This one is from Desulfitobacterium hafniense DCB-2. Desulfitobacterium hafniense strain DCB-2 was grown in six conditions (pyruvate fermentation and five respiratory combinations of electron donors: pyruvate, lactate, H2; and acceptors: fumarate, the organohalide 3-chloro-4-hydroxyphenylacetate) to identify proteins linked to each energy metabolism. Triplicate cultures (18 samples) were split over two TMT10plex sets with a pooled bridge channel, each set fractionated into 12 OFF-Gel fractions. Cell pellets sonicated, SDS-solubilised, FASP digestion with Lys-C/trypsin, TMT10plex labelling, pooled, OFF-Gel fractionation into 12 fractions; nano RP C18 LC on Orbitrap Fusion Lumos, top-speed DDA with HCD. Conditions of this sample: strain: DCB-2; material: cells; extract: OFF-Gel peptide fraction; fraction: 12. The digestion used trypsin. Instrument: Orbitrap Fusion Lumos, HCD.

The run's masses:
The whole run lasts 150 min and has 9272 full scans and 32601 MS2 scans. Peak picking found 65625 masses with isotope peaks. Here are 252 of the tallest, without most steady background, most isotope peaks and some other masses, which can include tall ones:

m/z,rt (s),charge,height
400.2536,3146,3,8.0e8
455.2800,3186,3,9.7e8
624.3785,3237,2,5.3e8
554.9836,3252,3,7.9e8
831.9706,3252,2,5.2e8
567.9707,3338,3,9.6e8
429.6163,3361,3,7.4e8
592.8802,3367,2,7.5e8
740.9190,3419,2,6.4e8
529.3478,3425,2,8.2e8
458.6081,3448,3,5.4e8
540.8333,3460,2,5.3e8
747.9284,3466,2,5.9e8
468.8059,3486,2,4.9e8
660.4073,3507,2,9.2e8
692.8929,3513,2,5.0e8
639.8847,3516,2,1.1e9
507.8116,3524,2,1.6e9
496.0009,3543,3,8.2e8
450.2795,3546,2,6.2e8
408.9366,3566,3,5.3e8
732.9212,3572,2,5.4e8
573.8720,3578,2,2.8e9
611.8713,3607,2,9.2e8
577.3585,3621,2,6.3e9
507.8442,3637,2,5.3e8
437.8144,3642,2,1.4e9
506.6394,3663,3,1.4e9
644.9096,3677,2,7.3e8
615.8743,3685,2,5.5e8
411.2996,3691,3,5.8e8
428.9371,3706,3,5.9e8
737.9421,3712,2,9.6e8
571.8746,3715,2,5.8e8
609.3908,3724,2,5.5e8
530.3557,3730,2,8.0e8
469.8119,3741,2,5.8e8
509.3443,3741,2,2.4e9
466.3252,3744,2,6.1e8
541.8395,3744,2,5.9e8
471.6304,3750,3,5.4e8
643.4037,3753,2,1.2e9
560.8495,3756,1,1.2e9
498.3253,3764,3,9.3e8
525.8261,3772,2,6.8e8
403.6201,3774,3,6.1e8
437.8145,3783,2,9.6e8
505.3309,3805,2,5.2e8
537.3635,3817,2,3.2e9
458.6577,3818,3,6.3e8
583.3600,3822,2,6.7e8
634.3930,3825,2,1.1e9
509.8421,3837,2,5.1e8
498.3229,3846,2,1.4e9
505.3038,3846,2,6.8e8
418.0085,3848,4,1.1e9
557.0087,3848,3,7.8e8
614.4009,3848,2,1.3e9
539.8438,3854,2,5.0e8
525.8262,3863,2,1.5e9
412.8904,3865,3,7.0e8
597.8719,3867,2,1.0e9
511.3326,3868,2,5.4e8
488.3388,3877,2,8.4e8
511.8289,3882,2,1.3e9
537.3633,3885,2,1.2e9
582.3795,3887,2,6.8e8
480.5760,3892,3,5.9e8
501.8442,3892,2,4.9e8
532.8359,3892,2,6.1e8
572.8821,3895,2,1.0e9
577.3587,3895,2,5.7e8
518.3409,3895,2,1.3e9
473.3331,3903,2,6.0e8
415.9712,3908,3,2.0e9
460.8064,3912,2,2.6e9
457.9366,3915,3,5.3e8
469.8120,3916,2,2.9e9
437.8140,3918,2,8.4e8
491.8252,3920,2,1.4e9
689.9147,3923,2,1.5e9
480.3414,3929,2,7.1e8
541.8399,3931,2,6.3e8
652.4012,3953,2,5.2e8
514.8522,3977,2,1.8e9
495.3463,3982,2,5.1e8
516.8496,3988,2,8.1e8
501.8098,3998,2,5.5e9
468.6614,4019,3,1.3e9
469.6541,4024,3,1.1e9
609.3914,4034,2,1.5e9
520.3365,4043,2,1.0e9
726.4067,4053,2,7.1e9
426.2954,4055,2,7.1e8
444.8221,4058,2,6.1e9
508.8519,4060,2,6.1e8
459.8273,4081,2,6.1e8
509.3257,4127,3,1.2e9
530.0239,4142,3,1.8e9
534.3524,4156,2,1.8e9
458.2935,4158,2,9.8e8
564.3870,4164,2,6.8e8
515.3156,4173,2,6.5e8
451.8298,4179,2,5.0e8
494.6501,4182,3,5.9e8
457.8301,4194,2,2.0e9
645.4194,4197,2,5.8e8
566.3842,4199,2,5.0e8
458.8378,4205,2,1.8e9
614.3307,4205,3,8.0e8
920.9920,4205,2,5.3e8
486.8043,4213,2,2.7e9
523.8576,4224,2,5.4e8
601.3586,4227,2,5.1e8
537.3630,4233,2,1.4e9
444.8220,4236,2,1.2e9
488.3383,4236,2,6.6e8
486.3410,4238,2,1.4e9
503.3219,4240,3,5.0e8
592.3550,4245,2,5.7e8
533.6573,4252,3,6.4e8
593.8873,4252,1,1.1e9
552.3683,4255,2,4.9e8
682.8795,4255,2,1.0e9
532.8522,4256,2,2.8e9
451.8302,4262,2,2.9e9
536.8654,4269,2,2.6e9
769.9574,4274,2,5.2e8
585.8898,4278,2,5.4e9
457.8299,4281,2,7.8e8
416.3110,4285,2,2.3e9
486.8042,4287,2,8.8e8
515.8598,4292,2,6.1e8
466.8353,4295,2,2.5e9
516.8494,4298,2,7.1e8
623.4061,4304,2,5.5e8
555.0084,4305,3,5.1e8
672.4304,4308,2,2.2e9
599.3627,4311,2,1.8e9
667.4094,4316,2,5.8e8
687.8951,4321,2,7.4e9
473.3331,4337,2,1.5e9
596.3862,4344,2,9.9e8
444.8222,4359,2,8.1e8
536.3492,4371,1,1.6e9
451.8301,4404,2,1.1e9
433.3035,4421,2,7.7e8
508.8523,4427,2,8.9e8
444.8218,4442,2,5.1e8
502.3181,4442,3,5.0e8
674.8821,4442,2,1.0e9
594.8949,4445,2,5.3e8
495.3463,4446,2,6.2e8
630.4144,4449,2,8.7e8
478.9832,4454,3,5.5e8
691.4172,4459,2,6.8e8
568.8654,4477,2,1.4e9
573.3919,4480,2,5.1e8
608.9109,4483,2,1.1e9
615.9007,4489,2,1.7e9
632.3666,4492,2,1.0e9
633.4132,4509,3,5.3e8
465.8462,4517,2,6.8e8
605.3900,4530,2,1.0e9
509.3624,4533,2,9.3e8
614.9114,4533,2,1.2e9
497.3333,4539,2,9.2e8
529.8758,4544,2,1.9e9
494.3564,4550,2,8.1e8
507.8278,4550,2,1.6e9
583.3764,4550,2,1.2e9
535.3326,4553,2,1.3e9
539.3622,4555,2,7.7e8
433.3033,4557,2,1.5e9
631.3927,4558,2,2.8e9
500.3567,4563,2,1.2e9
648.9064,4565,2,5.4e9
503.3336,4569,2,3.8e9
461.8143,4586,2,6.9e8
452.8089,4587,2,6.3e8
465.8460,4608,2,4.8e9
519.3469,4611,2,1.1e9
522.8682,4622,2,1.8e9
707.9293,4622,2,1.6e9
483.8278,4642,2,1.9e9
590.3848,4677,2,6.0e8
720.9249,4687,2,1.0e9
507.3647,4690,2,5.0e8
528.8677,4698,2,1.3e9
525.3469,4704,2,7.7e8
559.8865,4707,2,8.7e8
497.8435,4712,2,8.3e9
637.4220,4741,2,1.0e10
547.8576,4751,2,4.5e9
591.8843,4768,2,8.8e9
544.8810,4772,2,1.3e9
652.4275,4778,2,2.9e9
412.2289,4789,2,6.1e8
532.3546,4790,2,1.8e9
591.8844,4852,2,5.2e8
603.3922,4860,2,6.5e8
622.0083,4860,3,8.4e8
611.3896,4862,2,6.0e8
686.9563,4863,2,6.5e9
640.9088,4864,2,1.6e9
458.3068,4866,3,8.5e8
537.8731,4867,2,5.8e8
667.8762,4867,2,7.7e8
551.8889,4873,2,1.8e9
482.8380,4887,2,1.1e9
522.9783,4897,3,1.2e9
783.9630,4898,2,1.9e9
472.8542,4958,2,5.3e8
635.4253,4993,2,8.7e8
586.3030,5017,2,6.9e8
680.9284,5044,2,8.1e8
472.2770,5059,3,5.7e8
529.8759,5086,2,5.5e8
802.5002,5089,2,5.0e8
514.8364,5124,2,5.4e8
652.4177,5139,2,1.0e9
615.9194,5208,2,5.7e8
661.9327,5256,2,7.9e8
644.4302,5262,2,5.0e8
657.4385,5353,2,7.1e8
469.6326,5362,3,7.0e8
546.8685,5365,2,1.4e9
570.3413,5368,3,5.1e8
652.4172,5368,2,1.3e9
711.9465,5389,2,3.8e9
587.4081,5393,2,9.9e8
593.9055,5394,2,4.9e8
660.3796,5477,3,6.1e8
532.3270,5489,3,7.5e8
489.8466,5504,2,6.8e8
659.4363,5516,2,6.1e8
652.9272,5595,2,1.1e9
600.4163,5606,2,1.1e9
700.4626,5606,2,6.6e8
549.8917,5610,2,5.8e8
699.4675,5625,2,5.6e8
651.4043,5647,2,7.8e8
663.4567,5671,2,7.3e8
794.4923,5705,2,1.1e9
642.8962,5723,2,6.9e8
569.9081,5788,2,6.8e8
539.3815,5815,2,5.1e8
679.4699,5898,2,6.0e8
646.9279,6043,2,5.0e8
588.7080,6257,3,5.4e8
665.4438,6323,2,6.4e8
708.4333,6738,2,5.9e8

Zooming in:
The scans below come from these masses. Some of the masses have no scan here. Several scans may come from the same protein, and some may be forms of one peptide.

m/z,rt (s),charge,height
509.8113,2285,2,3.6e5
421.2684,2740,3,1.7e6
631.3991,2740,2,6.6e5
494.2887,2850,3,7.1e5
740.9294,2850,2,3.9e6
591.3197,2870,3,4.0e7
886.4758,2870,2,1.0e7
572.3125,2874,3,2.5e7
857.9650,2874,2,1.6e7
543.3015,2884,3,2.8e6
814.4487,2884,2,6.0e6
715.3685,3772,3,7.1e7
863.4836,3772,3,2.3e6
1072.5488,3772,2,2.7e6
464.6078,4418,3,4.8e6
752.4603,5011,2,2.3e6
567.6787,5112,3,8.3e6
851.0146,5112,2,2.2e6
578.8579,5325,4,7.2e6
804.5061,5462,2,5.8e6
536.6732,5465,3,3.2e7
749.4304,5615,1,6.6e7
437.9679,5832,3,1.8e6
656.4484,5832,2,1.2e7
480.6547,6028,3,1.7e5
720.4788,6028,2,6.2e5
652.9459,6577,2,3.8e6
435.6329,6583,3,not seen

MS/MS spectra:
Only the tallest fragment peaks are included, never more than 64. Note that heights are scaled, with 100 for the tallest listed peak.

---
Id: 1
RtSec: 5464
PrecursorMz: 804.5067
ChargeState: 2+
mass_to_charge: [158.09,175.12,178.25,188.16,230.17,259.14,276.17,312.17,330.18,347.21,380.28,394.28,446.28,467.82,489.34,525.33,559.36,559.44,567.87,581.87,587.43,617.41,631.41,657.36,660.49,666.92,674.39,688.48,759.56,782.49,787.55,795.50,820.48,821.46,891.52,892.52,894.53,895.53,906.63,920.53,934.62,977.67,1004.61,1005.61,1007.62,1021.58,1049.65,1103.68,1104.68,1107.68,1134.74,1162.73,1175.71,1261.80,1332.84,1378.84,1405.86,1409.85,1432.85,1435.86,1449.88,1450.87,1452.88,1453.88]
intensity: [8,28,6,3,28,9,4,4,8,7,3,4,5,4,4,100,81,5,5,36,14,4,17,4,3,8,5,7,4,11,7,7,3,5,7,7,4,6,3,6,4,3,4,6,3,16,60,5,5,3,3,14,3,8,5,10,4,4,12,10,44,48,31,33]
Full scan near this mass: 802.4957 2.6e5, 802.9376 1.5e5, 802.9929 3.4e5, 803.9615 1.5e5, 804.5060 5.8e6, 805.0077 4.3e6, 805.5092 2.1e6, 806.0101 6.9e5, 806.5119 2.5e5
Top candidate: (+229.16)-K(+229.16)TVFDLVATR (confidence 0.99)
Peaks accounted for:
ion	m/z
y1	175.12
y2	276.17
y3	347.21
y4	446.28
y5	559.36
y6	674.39
y7	821.46
y8	920.53
y9	1021.58
b1	587.43
b2	688.48
b3	787.55
b4	934.62
b5	1049.65
b5(2+)	525.33
b6	1162.73
b6(2+)	581.87
b7	1261.80
b7(2+)	631.41
b8	1332.84
b8(2+)	666.92
y1-17	158.09
y2-17	259.14
y3-17	330.18
y6-17	657.36
a1	559.44
a2	660.49
a3	759.56
a4	906.63
a6	1134.74
p-18(2+)	795.50
intact tag	230.17

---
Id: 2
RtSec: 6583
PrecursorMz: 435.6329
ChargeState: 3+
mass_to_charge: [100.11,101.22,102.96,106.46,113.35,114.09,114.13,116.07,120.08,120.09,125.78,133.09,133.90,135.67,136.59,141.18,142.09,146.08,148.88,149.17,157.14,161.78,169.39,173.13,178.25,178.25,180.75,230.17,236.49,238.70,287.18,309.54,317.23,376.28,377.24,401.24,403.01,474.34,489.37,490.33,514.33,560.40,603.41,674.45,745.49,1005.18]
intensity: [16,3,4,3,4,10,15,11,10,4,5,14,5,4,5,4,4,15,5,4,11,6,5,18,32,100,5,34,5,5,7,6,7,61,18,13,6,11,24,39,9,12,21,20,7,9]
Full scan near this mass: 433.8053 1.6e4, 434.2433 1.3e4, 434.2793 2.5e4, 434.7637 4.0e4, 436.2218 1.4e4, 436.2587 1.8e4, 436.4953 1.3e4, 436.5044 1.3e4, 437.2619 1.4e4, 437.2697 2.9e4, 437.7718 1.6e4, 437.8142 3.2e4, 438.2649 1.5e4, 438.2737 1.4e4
Top candidate: (+229.16)-FIIAAALK(+229.16) (confidence 0.99)
Peaks accounted for:
ion	m/z
y1	376.28
y2	489.37
y3	560.40
b1	377.24
b2	490.33
b3	603.41
b4	674.45
b5	745.49
immonium F	120.08
intact tag	230.17

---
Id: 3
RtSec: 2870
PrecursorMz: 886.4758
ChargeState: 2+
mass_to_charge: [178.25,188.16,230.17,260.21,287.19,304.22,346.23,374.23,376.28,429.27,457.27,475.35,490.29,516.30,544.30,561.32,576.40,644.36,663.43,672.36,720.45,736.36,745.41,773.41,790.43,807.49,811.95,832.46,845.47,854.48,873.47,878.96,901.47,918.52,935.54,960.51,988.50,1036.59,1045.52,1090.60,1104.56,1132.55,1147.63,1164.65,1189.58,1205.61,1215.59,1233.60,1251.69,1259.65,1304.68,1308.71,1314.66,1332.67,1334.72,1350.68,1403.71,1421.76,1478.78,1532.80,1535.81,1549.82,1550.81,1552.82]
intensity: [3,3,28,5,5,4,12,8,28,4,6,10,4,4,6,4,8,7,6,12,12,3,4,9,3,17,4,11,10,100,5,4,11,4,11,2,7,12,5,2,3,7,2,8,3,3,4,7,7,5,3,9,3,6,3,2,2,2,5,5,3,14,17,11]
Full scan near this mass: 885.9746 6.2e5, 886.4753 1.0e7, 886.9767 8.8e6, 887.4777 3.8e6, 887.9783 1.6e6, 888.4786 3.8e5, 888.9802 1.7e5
Top candidate: (+229.16)-GSM(+15.99)SQTQSGSTVK(+229.16) (confidence 0.99)
Peaks accounted for:
ion	m/z
y1	376.28
y2	475.35
y3	576.40
y4	663.43
y5	720.45
y6	807.49
y7	935.54
y8	1036.59
y9	1164.65
y10	1251.69
b1	287.19
b2	374.23
b5	736.36
y7-17	918.52
y9-17	1147.63
y11-64	1334.72
y12-64	1421.76
b3-64	457.27
b4-64	544.30
b5-64	672.36
b6-64	773.41
b7-64	901.47
b8-64	988.50
b9-64	1045.52
b10-64	1132.55
b11-64	1233.60
b12-64	1332.67
a2	346.23
p-64(2+)	854.48
intact tag	230.17

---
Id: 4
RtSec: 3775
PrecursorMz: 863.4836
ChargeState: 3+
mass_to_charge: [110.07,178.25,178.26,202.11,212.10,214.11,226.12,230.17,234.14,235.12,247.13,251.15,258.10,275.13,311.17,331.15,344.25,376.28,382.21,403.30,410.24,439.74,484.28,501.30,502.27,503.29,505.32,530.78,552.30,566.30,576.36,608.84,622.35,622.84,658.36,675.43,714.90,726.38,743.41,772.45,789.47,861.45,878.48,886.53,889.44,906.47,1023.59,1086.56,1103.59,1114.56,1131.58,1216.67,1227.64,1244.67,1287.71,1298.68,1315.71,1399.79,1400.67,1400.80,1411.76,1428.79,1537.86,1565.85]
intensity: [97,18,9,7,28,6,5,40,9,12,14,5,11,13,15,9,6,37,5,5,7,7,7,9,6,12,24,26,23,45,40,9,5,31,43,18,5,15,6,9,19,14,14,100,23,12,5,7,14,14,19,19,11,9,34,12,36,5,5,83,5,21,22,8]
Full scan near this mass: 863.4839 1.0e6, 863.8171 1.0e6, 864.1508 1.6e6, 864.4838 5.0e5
Top candidate: (+229.16)-RDQNYPGAIAIHHPNVAEK(+229.16) (confidence 0.99)
Peaks accounted for:
ion	m/z
y1	376.28
y2	505.32
y3	576.36
y4	675.43
y5	789.47
y6	886.53
y7	1023.59
b2	501.30
b2(2+)	251.15
b4	743.41
b5	906.47
b6(2+)	502.27
b7(2+)	530.78
b8	1131.58
b8(2+)	566.30
b9	1244.67
b9(2+)	622.84
b10	1315.71
b10(2+)	658.36
b11	1428.79
b11(2+)	714.90
b12	1565.85
y5-17	772.45
y7-18(2+)	503.29
b2-17	484.28
b4-17	726.38
b5-17	889.44
b8-17	1114.56
b9-17	1227.64
b10-17	1298.68
b11-17	1411.76
a5	878.48
a8	1103.59
a9	1216.67
a10	1287.71
a11	1400.80
a12	1537.86
internal PN	212.10
internal PGA	226.12
internal HP	235.12
internal HH-28	247.13
internal HH	275.13
internal PNV	311.17
internal PNVA	382.21
internal PGAIA	410.24
immonium H	110.07
intact tag	230.17

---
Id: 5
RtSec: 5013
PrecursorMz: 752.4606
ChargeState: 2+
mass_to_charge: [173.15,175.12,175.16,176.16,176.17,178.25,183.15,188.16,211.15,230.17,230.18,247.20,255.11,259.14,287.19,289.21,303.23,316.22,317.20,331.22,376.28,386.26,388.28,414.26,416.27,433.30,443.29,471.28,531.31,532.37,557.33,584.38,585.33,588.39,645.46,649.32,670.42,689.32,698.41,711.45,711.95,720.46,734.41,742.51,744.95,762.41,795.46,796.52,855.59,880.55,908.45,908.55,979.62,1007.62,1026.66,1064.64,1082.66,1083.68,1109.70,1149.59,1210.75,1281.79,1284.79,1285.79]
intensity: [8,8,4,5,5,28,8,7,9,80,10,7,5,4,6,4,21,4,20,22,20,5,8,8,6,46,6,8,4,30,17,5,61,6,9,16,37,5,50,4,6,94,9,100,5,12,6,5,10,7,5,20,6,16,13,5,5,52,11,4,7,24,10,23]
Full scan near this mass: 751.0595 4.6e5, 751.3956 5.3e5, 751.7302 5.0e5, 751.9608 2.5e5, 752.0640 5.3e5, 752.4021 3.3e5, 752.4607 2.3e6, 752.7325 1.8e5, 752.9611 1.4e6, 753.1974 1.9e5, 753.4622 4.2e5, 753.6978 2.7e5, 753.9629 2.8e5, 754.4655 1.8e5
Top candidate: (+229.16)-TM(+15.99)GNLPLVGK(+229.16) (confidence 0.99)
Peaks accounted for:
ion	m/z
y1	376.28
y2	433.30
y3	532.37
y4	645.46
y5	742.51
y6	855.59
y8	1026.66
b1	331.22
b4	649.32
b5	762.41
y2-17	416.27
y9-64	1109.70
b2-64	414.26
b3-64	471.28
b4-64	585.33
b5-64	698.41
b6-64	795.46
b7-64	908.55
b8-64	1007.62
b9-64	1064.64
a1	303.23
a5	734.41
p-64(2+)	720.46
intact tag	230.17

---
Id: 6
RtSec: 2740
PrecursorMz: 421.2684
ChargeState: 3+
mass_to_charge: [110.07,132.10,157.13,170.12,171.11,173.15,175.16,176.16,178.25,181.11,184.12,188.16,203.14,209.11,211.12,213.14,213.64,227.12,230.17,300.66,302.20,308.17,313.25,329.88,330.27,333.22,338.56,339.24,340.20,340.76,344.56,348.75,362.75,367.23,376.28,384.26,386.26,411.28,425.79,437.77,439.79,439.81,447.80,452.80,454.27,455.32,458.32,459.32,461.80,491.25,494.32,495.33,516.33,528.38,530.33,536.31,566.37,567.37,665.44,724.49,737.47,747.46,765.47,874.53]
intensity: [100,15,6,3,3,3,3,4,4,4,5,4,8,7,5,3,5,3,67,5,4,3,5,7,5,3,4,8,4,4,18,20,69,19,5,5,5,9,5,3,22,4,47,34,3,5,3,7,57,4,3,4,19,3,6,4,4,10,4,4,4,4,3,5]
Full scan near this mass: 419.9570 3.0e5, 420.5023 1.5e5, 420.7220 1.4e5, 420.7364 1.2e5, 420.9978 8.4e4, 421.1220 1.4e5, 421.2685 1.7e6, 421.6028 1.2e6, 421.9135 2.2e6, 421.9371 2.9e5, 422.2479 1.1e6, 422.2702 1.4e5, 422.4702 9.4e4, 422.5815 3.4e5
Top candidate: (+229.16)-HK(+229.16)PTHAL (confidence 0.95)
Peaks accounted for:
ion	m/z
y1	132.10
y2	203.14
y3	340.20
b1	367.23
b1(2+)	184.12
b2	724.49
b2(2+)	362.75
b3(2+)	411.28
b4(2+)	461.80
b5(2+)	530.33
b4-18(2+)	452.80
a1	339.24
internal HA-28	181.11
internal HA	209.11
internal K(+229.16)P	455.32
immonium H	110.07
intact tag	230.17

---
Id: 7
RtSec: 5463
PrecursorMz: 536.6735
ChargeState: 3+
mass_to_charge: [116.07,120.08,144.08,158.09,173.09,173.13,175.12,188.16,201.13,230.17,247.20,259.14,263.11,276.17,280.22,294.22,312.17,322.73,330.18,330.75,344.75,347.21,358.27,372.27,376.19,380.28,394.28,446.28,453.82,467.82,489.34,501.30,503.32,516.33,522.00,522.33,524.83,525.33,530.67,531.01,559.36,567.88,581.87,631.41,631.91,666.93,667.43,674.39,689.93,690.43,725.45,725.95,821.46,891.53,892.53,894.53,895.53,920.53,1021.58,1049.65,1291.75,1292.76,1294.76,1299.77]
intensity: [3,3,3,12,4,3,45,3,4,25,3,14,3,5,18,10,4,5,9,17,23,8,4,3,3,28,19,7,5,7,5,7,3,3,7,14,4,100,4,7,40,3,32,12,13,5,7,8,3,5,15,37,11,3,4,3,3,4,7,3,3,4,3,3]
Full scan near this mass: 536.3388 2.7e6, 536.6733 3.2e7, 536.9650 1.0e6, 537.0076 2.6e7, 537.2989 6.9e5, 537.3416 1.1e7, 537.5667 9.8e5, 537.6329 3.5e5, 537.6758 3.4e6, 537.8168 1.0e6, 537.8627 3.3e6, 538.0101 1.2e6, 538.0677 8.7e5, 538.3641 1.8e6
The same neutral mass as scan 1, at another charge and at about the same time. The peaks in common include that scan's y2, y3, y4, y5, y6, y7, y8 and y9.
Top candidate: (+229.16)-K(+229.16)TVFDLVATR (confidence 0.99)
Peaks accounted for:
ion	m/z
y1	175.12
y2	276.17
y3	347.21
y4	446.28
y5	559.36
y6	674.39
y7	821.46
y8	920.53
y9	1021.58
b1(2+)	294.22
b2(2+)	344.75
b3(2+)	394.28
b4(2+)	467.82
b5	1049.65
b5(2+)	525.33
b6(2+)	581.87
b7(2+)	631.41
b8(2+)	666.93
y1-17	158.09
y2-17	259.14
y3-17	330.18
b5-18(2+)	516.33
p-18(3+)	530.67
internal AT	173.09
internal TV-28	173.13
internal TV	201.13
internal FD	263.11
internal FDL	376.19
immonium F	120.08
intact tag	230.17
p-18(3+)+i	531.01
b7(2+)+i	631.91
b8(2+)+i	667.43

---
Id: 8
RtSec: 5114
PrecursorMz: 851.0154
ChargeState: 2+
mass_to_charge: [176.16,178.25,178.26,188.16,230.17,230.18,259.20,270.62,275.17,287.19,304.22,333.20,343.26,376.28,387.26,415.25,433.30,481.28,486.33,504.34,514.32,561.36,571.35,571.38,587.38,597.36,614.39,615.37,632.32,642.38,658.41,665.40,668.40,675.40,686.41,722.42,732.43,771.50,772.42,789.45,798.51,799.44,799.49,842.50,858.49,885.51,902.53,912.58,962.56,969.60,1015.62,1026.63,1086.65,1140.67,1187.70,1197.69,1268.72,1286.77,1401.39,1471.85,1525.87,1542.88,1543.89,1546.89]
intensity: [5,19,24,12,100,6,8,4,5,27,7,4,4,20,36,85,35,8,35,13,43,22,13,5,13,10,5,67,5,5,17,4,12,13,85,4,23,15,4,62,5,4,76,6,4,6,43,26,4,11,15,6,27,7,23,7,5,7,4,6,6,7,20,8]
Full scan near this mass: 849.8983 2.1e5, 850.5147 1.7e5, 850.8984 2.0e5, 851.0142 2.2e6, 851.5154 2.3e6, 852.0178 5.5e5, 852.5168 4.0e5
Top candidate: (+229.16)-GQVTALLGGNGAGK(+229.16) (confidence 0.99)
Peaks accounted for:
ion	m/z
y1	376.28
y2	433.30
y3	504.34
y4	561.36
y5	675.40
y6	732.43
y7	789.45
y8	902.53
y9	1015.62
y10	1086.65
y11	1187.70
y12	1286.77
b1	287.19
b2	415.25
b3	514.32
b4	615.37
b5	686.41
b6	799.49
b7	912.58
b8	969.60
b9	1026.63
b10	1140.67
b11	1197.69
b12	1268.72
y7-17	772.42
y8-17	885.51
b4-18	597.36
b5-18	668.40
a1	259.20
a2	387.26
a3	486.33
a4	587.38
a5	658.41
a6	771.50
p-17(2+)	842.50
intact tag	230.17

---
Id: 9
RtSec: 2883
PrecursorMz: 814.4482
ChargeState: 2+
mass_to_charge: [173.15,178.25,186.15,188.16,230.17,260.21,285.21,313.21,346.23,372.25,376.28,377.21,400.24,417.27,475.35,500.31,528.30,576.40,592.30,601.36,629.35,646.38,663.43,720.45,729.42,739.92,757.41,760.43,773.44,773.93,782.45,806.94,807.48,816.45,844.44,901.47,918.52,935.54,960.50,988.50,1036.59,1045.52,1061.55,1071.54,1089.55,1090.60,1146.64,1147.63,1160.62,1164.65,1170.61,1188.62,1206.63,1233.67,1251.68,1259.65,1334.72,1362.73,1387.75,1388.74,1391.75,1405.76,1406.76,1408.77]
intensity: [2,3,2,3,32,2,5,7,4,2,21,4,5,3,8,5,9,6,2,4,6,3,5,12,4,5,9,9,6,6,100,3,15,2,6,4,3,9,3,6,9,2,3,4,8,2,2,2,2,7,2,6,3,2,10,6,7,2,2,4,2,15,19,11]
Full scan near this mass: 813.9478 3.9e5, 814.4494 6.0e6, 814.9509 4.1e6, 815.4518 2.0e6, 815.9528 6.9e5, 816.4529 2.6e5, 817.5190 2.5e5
Compared with scan 3, this peptide measures about 144.06 Da lighter. Shared peaks include scan 3's y3, y4, y5, y6, y7, y8, y9 and y10. Shifted by that mass: that scan's b5 to 592.30 (b3 here).
Top candidate: (+229.16)-M(+15.99)SQTQSGSTVK(+229.16) (confidence 0.99)
Peaks accounted for:
ion	m/z
y1	376.28
y2	475.35
y3	576.40
y4	663.43
y5	720.45
y6	807.48
y7	935.54
y8	1036.59
y9	1164.65
y10	1251.68
b1	377.21
b3	592.30
y7-17	918.52
y9-18	1146.64
y9-17	1147.63
y10-18	1233.67
b2-64	400.24
b3-64	528.30
b4-64	629.35
b5-64	757.41
b6-64	844.44
b7-64	901.47
b8-64	988.50
b9-64	1089.55
b10-64	1188.62
p-64(2+)	782.45
intact tag	230.17

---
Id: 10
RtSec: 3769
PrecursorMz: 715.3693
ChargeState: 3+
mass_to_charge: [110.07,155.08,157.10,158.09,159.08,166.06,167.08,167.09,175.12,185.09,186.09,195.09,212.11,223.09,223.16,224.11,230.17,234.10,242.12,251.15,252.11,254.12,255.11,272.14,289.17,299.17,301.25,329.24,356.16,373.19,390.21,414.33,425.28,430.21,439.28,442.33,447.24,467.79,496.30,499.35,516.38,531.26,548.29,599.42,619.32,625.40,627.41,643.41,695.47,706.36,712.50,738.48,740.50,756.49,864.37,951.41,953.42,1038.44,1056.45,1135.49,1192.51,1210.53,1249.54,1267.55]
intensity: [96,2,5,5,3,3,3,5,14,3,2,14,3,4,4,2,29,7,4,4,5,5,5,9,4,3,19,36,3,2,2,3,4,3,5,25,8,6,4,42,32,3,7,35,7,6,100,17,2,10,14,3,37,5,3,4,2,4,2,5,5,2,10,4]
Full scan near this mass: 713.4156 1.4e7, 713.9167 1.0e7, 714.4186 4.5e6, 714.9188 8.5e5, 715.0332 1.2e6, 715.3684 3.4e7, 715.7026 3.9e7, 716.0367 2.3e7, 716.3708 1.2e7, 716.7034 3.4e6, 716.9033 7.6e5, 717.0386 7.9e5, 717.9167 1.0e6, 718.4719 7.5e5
Top candidate: no confident match

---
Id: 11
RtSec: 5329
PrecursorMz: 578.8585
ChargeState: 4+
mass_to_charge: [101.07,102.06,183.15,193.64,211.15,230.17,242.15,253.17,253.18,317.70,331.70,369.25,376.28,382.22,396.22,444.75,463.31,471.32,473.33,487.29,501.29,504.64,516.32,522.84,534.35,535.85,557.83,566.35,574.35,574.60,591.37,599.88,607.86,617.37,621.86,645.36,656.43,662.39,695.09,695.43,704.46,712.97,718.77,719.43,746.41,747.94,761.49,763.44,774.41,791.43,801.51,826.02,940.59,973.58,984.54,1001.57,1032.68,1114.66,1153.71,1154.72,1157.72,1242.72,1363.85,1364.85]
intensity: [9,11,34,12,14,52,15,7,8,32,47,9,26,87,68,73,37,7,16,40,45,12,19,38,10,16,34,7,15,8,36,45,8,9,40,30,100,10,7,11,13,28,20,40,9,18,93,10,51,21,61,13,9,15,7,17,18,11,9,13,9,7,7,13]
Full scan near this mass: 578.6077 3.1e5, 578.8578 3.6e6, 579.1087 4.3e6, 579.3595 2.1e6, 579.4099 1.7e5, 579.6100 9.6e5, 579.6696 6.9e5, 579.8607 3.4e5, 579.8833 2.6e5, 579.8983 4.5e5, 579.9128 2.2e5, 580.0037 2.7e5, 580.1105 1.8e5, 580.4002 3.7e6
Top candidate: (+229.16)-RFEEPILQIRPLQSK(+229.16) (confidence 0.99)
Peaks accounted for:
ion	m/z
y1	376.28
y2	463.31
y3	591.37
y4	704.46
y5	801.51
y7(2+)	535.85
y8(2+)	599.88
y9(2+)	656.43
y10(2+)	712.97
y11(2+)	761.49
y12(2+)	826.02
b1(2+)	193.64
b3	662.39
b3(2+)	331.70
b4	791.43
b4(2+)	396.22
b5(2+)	444.75
b6	1001.57
b6(2+)	501.29
b7	1114.66
b7(2+)	557.83
b8	1242.72
b8(2+)	621.86
b10(3+)	504.64
b13(3+)	617.37
y6-17	940.59
b2-17	516.32
b3-17	645.36
b4-17	774.41
b6-17	984.54
b10-17(2+)	747.94
a4	763.44
a6	973.58
p-18(4+)	574.35
p-17(4+)	574.60
internal PI-28	183.15
internal PI	211.15
internal LQ	242.15
immonium Q	101.07
immonium E	102.06
intact tag	230.17

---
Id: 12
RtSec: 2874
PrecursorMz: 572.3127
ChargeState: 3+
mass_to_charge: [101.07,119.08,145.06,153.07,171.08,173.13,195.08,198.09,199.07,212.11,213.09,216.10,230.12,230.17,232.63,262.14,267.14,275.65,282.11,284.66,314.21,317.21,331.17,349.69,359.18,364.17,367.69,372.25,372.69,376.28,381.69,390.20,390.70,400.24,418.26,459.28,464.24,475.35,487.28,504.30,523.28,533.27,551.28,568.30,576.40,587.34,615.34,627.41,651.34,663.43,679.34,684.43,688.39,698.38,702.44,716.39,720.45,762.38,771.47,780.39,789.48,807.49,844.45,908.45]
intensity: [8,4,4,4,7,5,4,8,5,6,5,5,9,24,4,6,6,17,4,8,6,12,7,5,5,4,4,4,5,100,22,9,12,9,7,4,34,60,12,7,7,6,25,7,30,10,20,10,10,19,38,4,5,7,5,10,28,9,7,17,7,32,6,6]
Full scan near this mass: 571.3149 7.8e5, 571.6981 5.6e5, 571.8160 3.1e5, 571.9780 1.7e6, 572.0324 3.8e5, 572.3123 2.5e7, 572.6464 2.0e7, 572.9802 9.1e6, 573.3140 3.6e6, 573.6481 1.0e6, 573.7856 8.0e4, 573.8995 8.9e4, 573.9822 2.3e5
Compared with scan 3, the neutral mass is about 57.02 Da lighter. Recurring here: scan 3's y1, y2, y3, y4, y5 and y6. Shifted by that mass: scan 3's b2 to 317.21 (b1 here), b5 to 679.34 (b4 here).
Top candidate: (+229.16)-SM(+15.99)SQTQSGSTVK(+229.16) (confidence 0.99)
Peaks accounted for:
ion	m/z
y1	376.28
y2	475.35
y3	576.40
y4	663.43
y5	720.45
y6	807.49
b1	317.21
b2	464.24
b3	551.28
b4	679.34
b5	780.39
b6	908.45
y5-18	702.44
y6-18	789.48
b2-64	400.24
b3-64	487.28
b3-18	533.27
b4-64	615.34
b5-64	716.39
b5-18	762.38
b6-64	844.45
a3	523.28
a4	651.34
internal SG	145.06
internal SQ-18	198.09
internal QT-18	212.11
internal SQ	216.10
internal QT	230.12
immonium Q	101.07
intact tag	230.17

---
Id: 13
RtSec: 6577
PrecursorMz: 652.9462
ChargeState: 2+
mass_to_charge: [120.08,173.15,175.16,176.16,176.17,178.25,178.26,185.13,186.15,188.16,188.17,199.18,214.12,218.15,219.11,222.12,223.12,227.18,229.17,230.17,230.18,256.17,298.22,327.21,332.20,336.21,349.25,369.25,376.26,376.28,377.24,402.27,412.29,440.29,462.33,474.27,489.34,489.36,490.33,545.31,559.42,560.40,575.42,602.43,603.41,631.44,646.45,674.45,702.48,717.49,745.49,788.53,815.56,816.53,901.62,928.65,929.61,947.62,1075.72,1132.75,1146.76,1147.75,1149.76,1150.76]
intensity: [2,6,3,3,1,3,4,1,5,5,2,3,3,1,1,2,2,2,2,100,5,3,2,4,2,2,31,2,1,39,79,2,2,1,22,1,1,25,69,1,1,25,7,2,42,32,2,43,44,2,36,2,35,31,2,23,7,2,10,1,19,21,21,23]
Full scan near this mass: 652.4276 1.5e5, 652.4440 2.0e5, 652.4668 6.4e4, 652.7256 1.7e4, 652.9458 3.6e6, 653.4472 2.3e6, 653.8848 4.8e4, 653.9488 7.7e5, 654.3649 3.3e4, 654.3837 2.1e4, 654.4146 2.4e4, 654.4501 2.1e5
The same neutral mass as scan 2, at another charge and at about the same time. The peaks in common include scan 2's b1, b2, b3, b4, b5, y1, y2 and y3.
Top candidate: (+229.16)-FIIAAALK(+229.16) (confidence 0.99)
Peaks accounted for:
ion	m/z
y1	376.28
y2	489.36
y3	560.40
y4	631.44
y5	702.48
y6	815.56
y7	928.65
b1	377.24
b2	490.33
b3	603.41
b4	674.45
b5	745.49
b6	816.53
b7	929.61
a1	349.25
a2	462.33
a3	575.42
a4	646.45
a5	717.49
a6	788.53
a7	901.62
internal IA	185.13
internal II-28	199.18
internal AAA	214.12
internal II	227.18
internal IAA	256.17
internal IIA	298.22
internal IAAA	327.21
internal IIAA	369.25
immonium F	120.08
intact tag	230.17

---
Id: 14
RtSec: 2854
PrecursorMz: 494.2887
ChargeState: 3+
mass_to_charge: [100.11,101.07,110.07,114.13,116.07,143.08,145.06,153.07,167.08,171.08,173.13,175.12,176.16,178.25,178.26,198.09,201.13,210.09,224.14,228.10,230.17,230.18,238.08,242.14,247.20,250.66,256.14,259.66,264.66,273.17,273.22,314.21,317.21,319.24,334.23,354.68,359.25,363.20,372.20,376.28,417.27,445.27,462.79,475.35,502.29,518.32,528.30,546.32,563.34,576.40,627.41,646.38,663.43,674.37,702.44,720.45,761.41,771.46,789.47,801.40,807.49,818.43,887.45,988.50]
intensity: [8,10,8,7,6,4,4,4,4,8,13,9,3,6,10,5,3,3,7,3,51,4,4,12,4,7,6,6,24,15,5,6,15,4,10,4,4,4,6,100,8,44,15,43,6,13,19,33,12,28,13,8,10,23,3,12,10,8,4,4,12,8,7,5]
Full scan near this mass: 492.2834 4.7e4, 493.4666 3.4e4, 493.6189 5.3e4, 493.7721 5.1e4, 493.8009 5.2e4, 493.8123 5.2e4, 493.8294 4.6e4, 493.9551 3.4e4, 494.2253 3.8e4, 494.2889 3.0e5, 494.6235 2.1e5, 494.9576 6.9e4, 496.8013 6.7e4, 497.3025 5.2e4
Compared with scan 9, this peptide measures about 147.04 Da lighter. Recurring here: that scan's y1, y2, y3, y4, y5 and y6. Moved by the same mass: that scan's b3 to 445.27 (b2 here).
Top candidate: (+229.16)-SQTQSGSTVK(+229.16) (confidence 0.99)
Peaks accounted for:
ion	m/z
y1	376.28
y2	475.35
y3	576.40
y4	663.43
y5	720.45
y6	807.49
b1	317.21
b2	445.27
b3	546.32
b4	674.37
b5	761.41
b6	818.43
y1-17	359.25
y5-18	702.44
y6-18	789.47
b3-18	528.30
b6-17	801.40
b7-18	887.45
b8-18	988.50
a2	417.27
a3	518.32
a4	646.38
internal SG	145.06
internal TV-28	173.13
internal TV	201.13
immonium Q	101.07
intact tag	230.17

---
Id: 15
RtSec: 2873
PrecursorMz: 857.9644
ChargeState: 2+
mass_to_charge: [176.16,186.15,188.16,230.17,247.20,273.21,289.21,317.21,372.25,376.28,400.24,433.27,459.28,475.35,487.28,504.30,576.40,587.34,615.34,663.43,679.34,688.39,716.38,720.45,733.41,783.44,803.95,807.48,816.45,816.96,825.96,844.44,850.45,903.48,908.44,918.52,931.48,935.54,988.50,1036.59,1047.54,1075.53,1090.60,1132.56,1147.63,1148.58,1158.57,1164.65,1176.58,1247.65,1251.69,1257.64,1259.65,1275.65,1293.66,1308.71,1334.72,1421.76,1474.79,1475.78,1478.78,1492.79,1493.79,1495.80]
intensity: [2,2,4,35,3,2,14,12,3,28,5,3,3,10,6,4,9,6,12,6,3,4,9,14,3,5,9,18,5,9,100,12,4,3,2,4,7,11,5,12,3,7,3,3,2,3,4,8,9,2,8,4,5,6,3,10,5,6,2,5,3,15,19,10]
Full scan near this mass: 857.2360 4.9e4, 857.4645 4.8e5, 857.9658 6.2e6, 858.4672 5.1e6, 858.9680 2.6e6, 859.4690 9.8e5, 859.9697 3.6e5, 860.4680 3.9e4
The same neutral mass as scan 12, at another charge and at about the same time. Recurring here: that scan's b4, b6, y1, y2, y3, y4, y5 and y6.
Top candidate: (+229.16)-SM(+15.99)SQTQSGSTVK(+229.16) (confidence 0.99)
Peaks accounted for:
ion	m/z
y1	376.28
y2	475.35
y3	576.40
y4	663.43
y5	720.45
y6	807.48
y7	935.54
y8	1036.59
y9	1164.65
y10	1251.69
b1	317.21
b4	679.34
b6	908.44
y7-17	918.52
y9-17	1147.63
y11-64	1334.72
b2-64	400.24
b3-64	487.28
b4-64	615.34
b5-64	716.38
b6-64	844.44
b7-64	931.48
b8-64	988.50
b9-64	1075.53
b10-64	1176.58
b11-64	1275.65
a1	289.21
p-64(2+)	825.96
intact tag	230.17

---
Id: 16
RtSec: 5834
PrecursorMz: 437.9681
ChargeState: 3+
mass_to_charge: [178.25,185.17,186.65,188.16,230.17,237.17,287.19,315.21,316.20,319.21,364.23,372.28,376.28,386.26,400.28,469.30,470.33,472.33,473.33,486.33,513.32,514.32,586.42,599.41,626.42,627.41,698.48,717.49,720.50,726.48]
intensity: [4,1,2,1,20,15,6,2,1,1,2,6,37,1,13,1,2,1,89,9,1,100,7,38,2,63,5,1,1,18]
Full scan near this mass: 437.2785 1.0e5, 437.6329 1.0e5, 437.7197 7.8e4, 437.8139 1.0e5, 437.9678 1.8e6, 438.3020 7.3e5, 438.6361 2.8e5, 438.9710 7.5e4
Top candidate: (+229.16)-GINIVIPK(+229.16) (confidence 0.99)
Peaks accounted for:
ion	m/z
y1	376.28
y2	473.33
y2(2+)	237.17
y3	586.42
b1	287.19
b2	400.28
b3	514.32
b4	627.41
b5	726.48
a2	372.28
a3	486.33
a4	599.41
a5	698.48
intact tag	230.17

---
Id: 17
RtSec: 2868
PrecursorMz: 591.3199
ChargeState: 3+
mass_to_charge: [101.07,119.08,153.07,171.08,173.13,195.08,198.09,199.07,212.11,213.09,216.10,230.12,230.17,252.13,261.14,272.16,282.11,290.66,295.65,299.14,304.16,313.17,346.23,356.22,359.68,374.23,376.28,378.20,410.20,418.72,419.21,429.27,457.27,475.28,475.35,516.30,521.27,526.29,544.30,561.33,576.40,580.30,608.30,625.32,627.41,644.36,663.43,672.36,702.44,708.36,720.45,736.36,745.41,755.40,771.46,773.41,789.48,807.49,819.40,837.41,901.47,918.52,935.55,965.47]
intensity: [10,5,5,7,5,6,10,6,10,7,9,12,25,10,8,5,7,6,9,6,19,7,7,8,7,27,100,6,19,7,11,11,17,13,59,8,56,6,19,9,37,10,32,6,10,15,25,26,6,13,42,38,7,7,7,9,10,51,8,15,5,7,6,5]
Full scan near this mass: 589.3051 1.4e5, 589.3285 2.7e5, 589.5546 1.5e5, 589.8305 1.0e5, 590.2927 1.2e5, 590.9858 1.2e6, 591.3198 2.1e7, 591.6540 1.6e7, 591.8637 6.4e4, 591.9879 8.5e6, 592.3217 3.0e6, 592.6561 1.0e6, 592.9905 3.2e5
The same neutral mass as scan 3, at another charge and at about the same time. Recurring here: that scan's b5, y1, y2, y3, y4, y5, y6 and y7.
Top candidate: (+229.16)-GSM(+15.99)SQTQSGSTVK(+229.16) (confidence 0.99)
Peaks accounted for:
ion	m/z
y1	376.28
y2	475.35
y3	576.40
y4	663.43
y5	720.45
y6	807.49
y7	935.55
b2	374.23
b3	521.27
b4	608.30
b5	736.36
b6	837.41
b7	965.47
y5-18	702.44
y6-18	789.48
y7-17	918.52
b2-18	356.22
b3-64	457.27
b4-64	544.30
b5-64	672.36
b6-64	773.41
b6-18	819.40
b7-64	901.47
a2	346.23
a4	580.30
a5	708.36
internal SQ-18	198.09
internal QT-18	212.11
internal SQ	216.10
internal QT	230.12
immonium Q	101.07
intact tag	230.17

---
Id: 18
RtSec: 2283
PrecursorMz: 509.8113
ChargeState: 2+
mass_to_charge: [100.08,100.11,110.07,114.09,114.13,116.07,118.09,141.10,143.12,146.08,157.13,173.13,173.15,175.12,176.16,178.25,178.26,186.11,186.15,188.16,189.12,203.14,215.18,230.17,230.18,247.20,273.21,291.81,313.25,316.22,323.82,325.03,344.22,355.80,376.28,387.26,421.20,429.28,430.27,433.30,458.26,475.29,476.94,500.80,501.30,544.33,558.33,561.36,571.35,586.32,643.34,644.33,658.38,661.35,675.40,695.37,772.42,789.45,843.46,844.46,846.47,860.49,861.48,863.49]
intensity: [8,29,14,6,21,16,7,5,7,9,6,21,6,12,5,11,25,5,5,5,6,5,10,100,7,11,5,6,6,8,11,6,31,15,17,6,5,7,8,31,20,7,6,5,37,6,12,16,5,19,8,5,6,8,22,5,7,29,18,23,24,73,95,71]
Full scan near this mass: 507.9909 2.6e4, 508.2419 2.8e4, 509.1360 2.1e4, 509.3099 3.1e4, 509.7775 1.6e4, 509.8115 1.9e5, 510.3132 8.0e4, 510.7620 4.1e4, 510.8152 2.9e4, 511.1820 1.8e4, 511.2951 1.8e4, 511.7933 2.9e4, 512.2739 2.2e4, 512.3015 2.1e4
Compared with scan 8, the neutral mass is about 682.41 Da lighter. Recurring here: that scan's y1, y2, y4 and y5. Shifted by that mass: that scan's b9 to 344.22 (b2 here), b10 to 458.26 (b3 here), b12 to 586.32 (b5 here).
Top candidate: (+229.16)-GGNGAGK(+229.16) (confidence 0.85)
Peaks accounted for:
ion	m/z
y1	376.28
y2	433.30
y4	561.36
y5	675.40
b2	344.22
b3	458.26
b5	586.32
b6	643.34
y4-17	544.33
y5-17	658.38
a2	316.22
a3	430.27
a5	558.33
p-18(2+)	500.80
p-17(2+)	501.30
intact tag	230.17

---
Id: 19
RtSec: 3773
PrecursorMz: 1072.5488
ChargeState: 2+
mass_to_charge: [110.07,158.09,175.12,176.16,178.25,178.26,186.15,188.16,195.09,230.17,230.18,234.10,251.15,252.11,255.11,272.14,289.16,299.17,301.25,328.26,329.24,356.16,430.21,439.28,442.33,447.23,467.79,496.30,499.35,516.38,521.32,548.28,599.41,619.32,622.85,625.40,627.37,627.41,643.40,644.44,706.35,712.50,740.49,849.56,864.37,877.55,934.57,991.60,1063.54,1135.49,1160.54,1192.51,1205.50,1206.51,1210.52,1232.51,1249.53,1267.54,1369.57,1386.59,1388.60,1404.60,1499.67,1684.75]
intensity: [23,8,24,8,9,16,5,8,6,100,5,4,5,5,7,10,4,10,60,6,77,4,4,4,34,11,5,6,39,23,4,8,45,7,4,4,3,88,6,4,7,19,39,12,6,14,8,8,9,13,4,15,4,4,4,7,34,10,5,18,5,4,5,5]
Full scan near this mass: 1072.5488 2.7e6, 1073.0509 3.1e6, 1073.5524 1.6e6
Top candidate: (+229.16)-VLGQLHGGP(+15.99)SSC(+57.02)SATGTNR (confidence 0.70)
Peaks accounted for:
ion	m/z
y1	175.12
y2	289.16
y4	447.23
y5	548.28
y6	619.32
y7	706.35
y12	1210.52
y13	1267.54
y14	1404.60
b1	329.24
b2	442.33
b3	499.35
b4	627.41
b5	740.49
b6	877.55
b7	934.57
b8	991.60
y1-17	158.09
y2-17	272.14
y4-17	430.21
y11-18	1135.49
y12-18	1192.51
y13-18	1249.53
y14-18	1386.59
y15-18	1499.67
y17-18	1684.75
a1	301.25
a4	599.41
a5	712.50
a6	849.56
p-18(2+)	1063.54
internal HG	195.09
internal LH	251.15
internal HGG	252.11
internal LGQ	299.17
immonium H	110.07
intact tag	230.17

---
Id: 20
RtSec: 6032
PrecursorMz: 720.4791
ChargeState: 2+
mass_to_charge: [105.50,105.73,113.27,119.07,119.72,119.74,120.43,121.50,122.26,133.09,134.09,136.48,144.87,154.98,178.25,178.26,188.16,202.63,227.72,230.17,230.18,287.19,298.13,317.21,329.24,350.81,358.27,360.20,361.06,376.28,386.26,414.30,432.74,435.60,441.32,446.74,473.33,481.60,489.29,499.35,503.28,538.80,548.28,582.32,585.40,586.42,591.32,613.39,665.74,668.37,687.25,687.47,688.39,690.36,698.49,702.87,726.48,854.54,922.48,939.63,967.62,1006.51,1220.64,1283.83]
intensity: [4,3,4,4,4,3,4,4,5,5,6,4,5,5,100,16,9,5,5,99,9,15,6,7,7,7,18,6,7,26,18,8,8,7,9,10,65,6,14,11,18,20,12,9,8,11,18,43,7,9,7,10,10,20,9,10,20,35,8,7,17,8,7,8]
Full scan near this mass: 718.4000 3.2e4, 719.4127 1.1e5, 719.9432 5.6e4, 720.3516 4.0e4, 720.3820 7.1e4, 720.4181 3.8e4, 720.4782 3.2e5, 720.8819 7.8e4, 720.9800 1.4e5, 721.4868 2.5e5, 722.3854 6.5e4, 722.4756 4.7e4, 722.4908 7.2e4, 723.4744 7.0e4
Top candidate: (+229.16)-GVLNLQLPK(+229.16) (confidence 0.99)
Peaks accounted for:
ion	m/z
y1	376.28
y2	473.33
y3	586.42
b1	287.19
b2	386.26
b3	499.35
b4	613.39
b5	726.48
b6	854.54
b7	967.62
a2	358.27
a4	585.40
a5	698.49
a7	939.63
intact tag	230.17

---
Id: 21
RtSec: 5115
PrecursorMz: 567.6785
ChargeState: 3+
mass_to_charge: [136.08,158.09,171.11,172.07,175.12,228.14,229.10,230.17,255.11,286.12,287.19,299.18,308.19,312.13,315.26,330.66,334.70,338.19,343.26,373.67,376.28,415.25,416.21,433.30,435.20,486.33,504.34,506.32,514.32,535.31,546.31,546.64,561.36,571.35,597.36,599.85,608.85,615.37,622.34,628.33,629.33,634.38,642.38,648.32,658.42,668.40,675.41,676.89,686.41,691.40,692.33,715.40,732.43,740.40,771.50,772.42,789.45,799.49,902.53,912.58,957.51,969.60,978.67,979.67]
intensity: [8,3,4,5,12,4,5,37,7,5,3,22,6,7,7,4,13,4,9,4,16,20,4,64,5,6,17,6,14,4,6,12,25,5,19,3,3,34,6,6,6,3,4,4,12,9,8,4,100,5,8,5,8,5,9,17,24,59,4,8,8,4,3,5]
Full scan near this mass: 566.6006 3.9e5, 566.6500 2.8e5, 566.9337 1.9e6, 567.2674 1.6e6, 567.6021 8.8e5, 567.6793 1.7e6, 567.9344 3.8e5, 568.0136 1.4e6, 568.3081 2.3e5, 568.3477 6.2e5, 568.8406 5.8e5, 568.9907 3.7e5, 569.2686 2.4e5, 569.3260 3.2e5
The same neutral mass as scan 8, at another charge and at about the same time. The peaks in common include scan 8's y1, y2, y3, y4, y5, y6, y7 and y8.
Top candidate: (+229.16)-GQVTALLGGNGAGK(+229.16) (confidence 0.99)
Peaks accounted for:
ion	m/z
y1	376.28
y2	433.30
y3	504.34
y4	561.36
y5	675.41
y6	732.43
y7	789.45
y8	902.53
b1	287.19
b2	415.25
b3	514.32
b4	615.37
b5	686.41
b6	799.49
b7	912.58
b8	969.60
y6-17	715.40
y7-17	772.42
y10-17(2+)	535.31
b4-18	597.36
b5-18	668.40
a3	486.33
a5	658.42
a6	771.50
internal LG	171.11
internal GN	172.07
internal QV	228.14
internal GGN	229.10
internal GGNG	286.12
intact tag	230.17

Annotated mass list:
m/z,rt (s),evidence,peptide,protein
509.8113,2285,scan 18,(+229.16)-GGNGAGK(+229.16),ABC transporter ATP-binding protein (B8FVC2)
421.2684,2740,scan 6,(+229.16)-HK(+229.16)PTHAL,ABC transporter ATP-binding protein (B8FVC2)
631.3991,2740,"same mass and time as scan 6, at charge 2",(+229.16)-HK(+229.16)PTHAL,ABC transporter ATP-binding protein (B8FVC2)
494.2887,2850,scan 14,(+229.16)-SQTQSGSTVK(+229.16),"Protease 1 (P15636) of Achromobacter lyticus, a contaminant"
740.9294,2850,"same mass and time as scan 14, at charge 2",(+229.16)-SQTQSGSTVK(+229.16),"Protease 1 (P15636) of Achromobacter lyticus, a contaminant"
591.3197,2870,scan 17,(+229.16)-GSM(+15.99)SQTQSGSTVK(+229.16),"Protease 1 (P15636) of Achromobacter lyticus, a contaminant"
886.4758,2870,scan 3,(+229.16)-GSM(+15.99)SQTQSGSTVK(+229.16),"Protease 1 (P15636) of Achromobacter lyticus, a contaminant"
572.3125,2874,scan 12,(+229.16)-SM(+15.99)SQTQSGSTVK(+229.16),"Protease 1 (P15636) of Achromobacter lyticus, a contaminant"
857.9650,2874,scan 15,(+229.16)-SM(+15.99)SQTQSGSTVK(+229.16),"Protease 1 (P15636) of Achromobacter lyticus, a contaminant"
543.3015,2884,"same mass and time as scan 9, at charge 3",(+229.16)-M(+15.99)SQTQSGSTVK(+229.16),"Protease 1 (P15636) of Achromobacter lyticus, a contaminant"
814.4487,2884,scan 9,(+229.16)-M(+15.99)SQTQSGSTVK(+229.16),"Protease 1 (P15636) of Achromobacter lyticus, a contaminant"
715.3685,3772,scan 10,no label,-
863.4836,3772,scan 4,(+229.16)-RDQNYPGAIAIHHPNVAEK(+229.16),"Protease 1 (P15636) of Achromobacter lyticus, a contaminant"
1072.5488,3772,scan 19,(+229.16)-VLGQLHGGP(+15.99)SSC(+57.02)SATGTNR (uncertain),"Protease 1 (P15636) of Achromobacter lyticus, a contaminant, if the peptide is right"
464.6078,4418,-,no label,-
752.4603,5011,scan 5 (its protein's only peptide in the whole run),(+229.16)-TM(+15.99)GNLPLVGK(+229.16),hisC (rests on one peptide)
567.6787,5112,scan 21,(+229.16)-GQVTALLGGNGAGK(+229.16),ABC transporter ATP-binding protein (B8FVC2)
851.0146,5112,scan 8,(+229.16)-GQVTALLGGNGAGK(+229.16),ABC transporter ATP-binding protein (B8FVC2)
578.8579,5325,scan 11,(+229.16)-RFEEPILQIRPLQSK(+229.16),Molybdopterin molybdenumtransferase (B8FWH4)
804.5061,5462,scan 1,(+229.16)-K(+229.16)TVFDLVATR,Molybdopterin molybdenumtransferase (B8FWH4)
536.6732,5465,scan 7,(+229.16)-K(+229.16)TVFDLVATR,Molybdopterin molybdenumtransferase (B8FWH4)
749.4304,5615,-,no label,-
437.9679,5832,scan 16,(+229.16)-GINIVIPK(+229.16),ABC transporter ATP-binding protein (B8FVC2)
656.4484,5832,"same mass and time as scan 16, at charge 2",(+229.16)-GINIVIPK(+229.16),ABC transporter ATP-binding protein (B8FVC2)
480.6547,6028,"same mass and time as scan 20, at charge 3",(+229.16)-GVLNLQLPK(+229.16),ABC transporter ATP-binding protein (B8FVC2)
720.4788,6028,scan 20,(+229.16)-GVLNLQLPK(+229.16),ABC transporter ATP-binding protein (B8FVC2)
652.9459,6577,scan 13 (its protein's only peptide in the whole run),(+229.16)-FIIAAALK(+229.16),Inner-membrane translocator (B8FR71) (rests on one peptide)
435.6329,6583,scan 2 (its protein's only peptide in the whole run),(+229.16)-FIIAAALK(+229.16),Inner-membrane translocator (B8FR71) (rests on one peptide)

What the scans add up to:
- Scans 1, 7 and 11: 2 peptides of Molybdopterin molybdenumtransferase (Dhaf_2761, B8FWH4). These scans cover residues 158-172 and 295-304 of its 340 residues.
- Scans 3, 4, 9, 12, 14, 15 and 17: 5 peptides of Protease 1 (P15636, Achromobacter lyticus), a common contaminant. These scans cover residues 299-311 and 342-360 of its 653 residues. Scan 19 may belong here too.
- Scans 6, 8, 16, 18, 20 and 21: 5 peptides of ABC transporter ATP-binding protein (Dhaf_2604, B8FVC2). These scans cover residues 29-50, 112-120 and 141-147 of its 288 residues.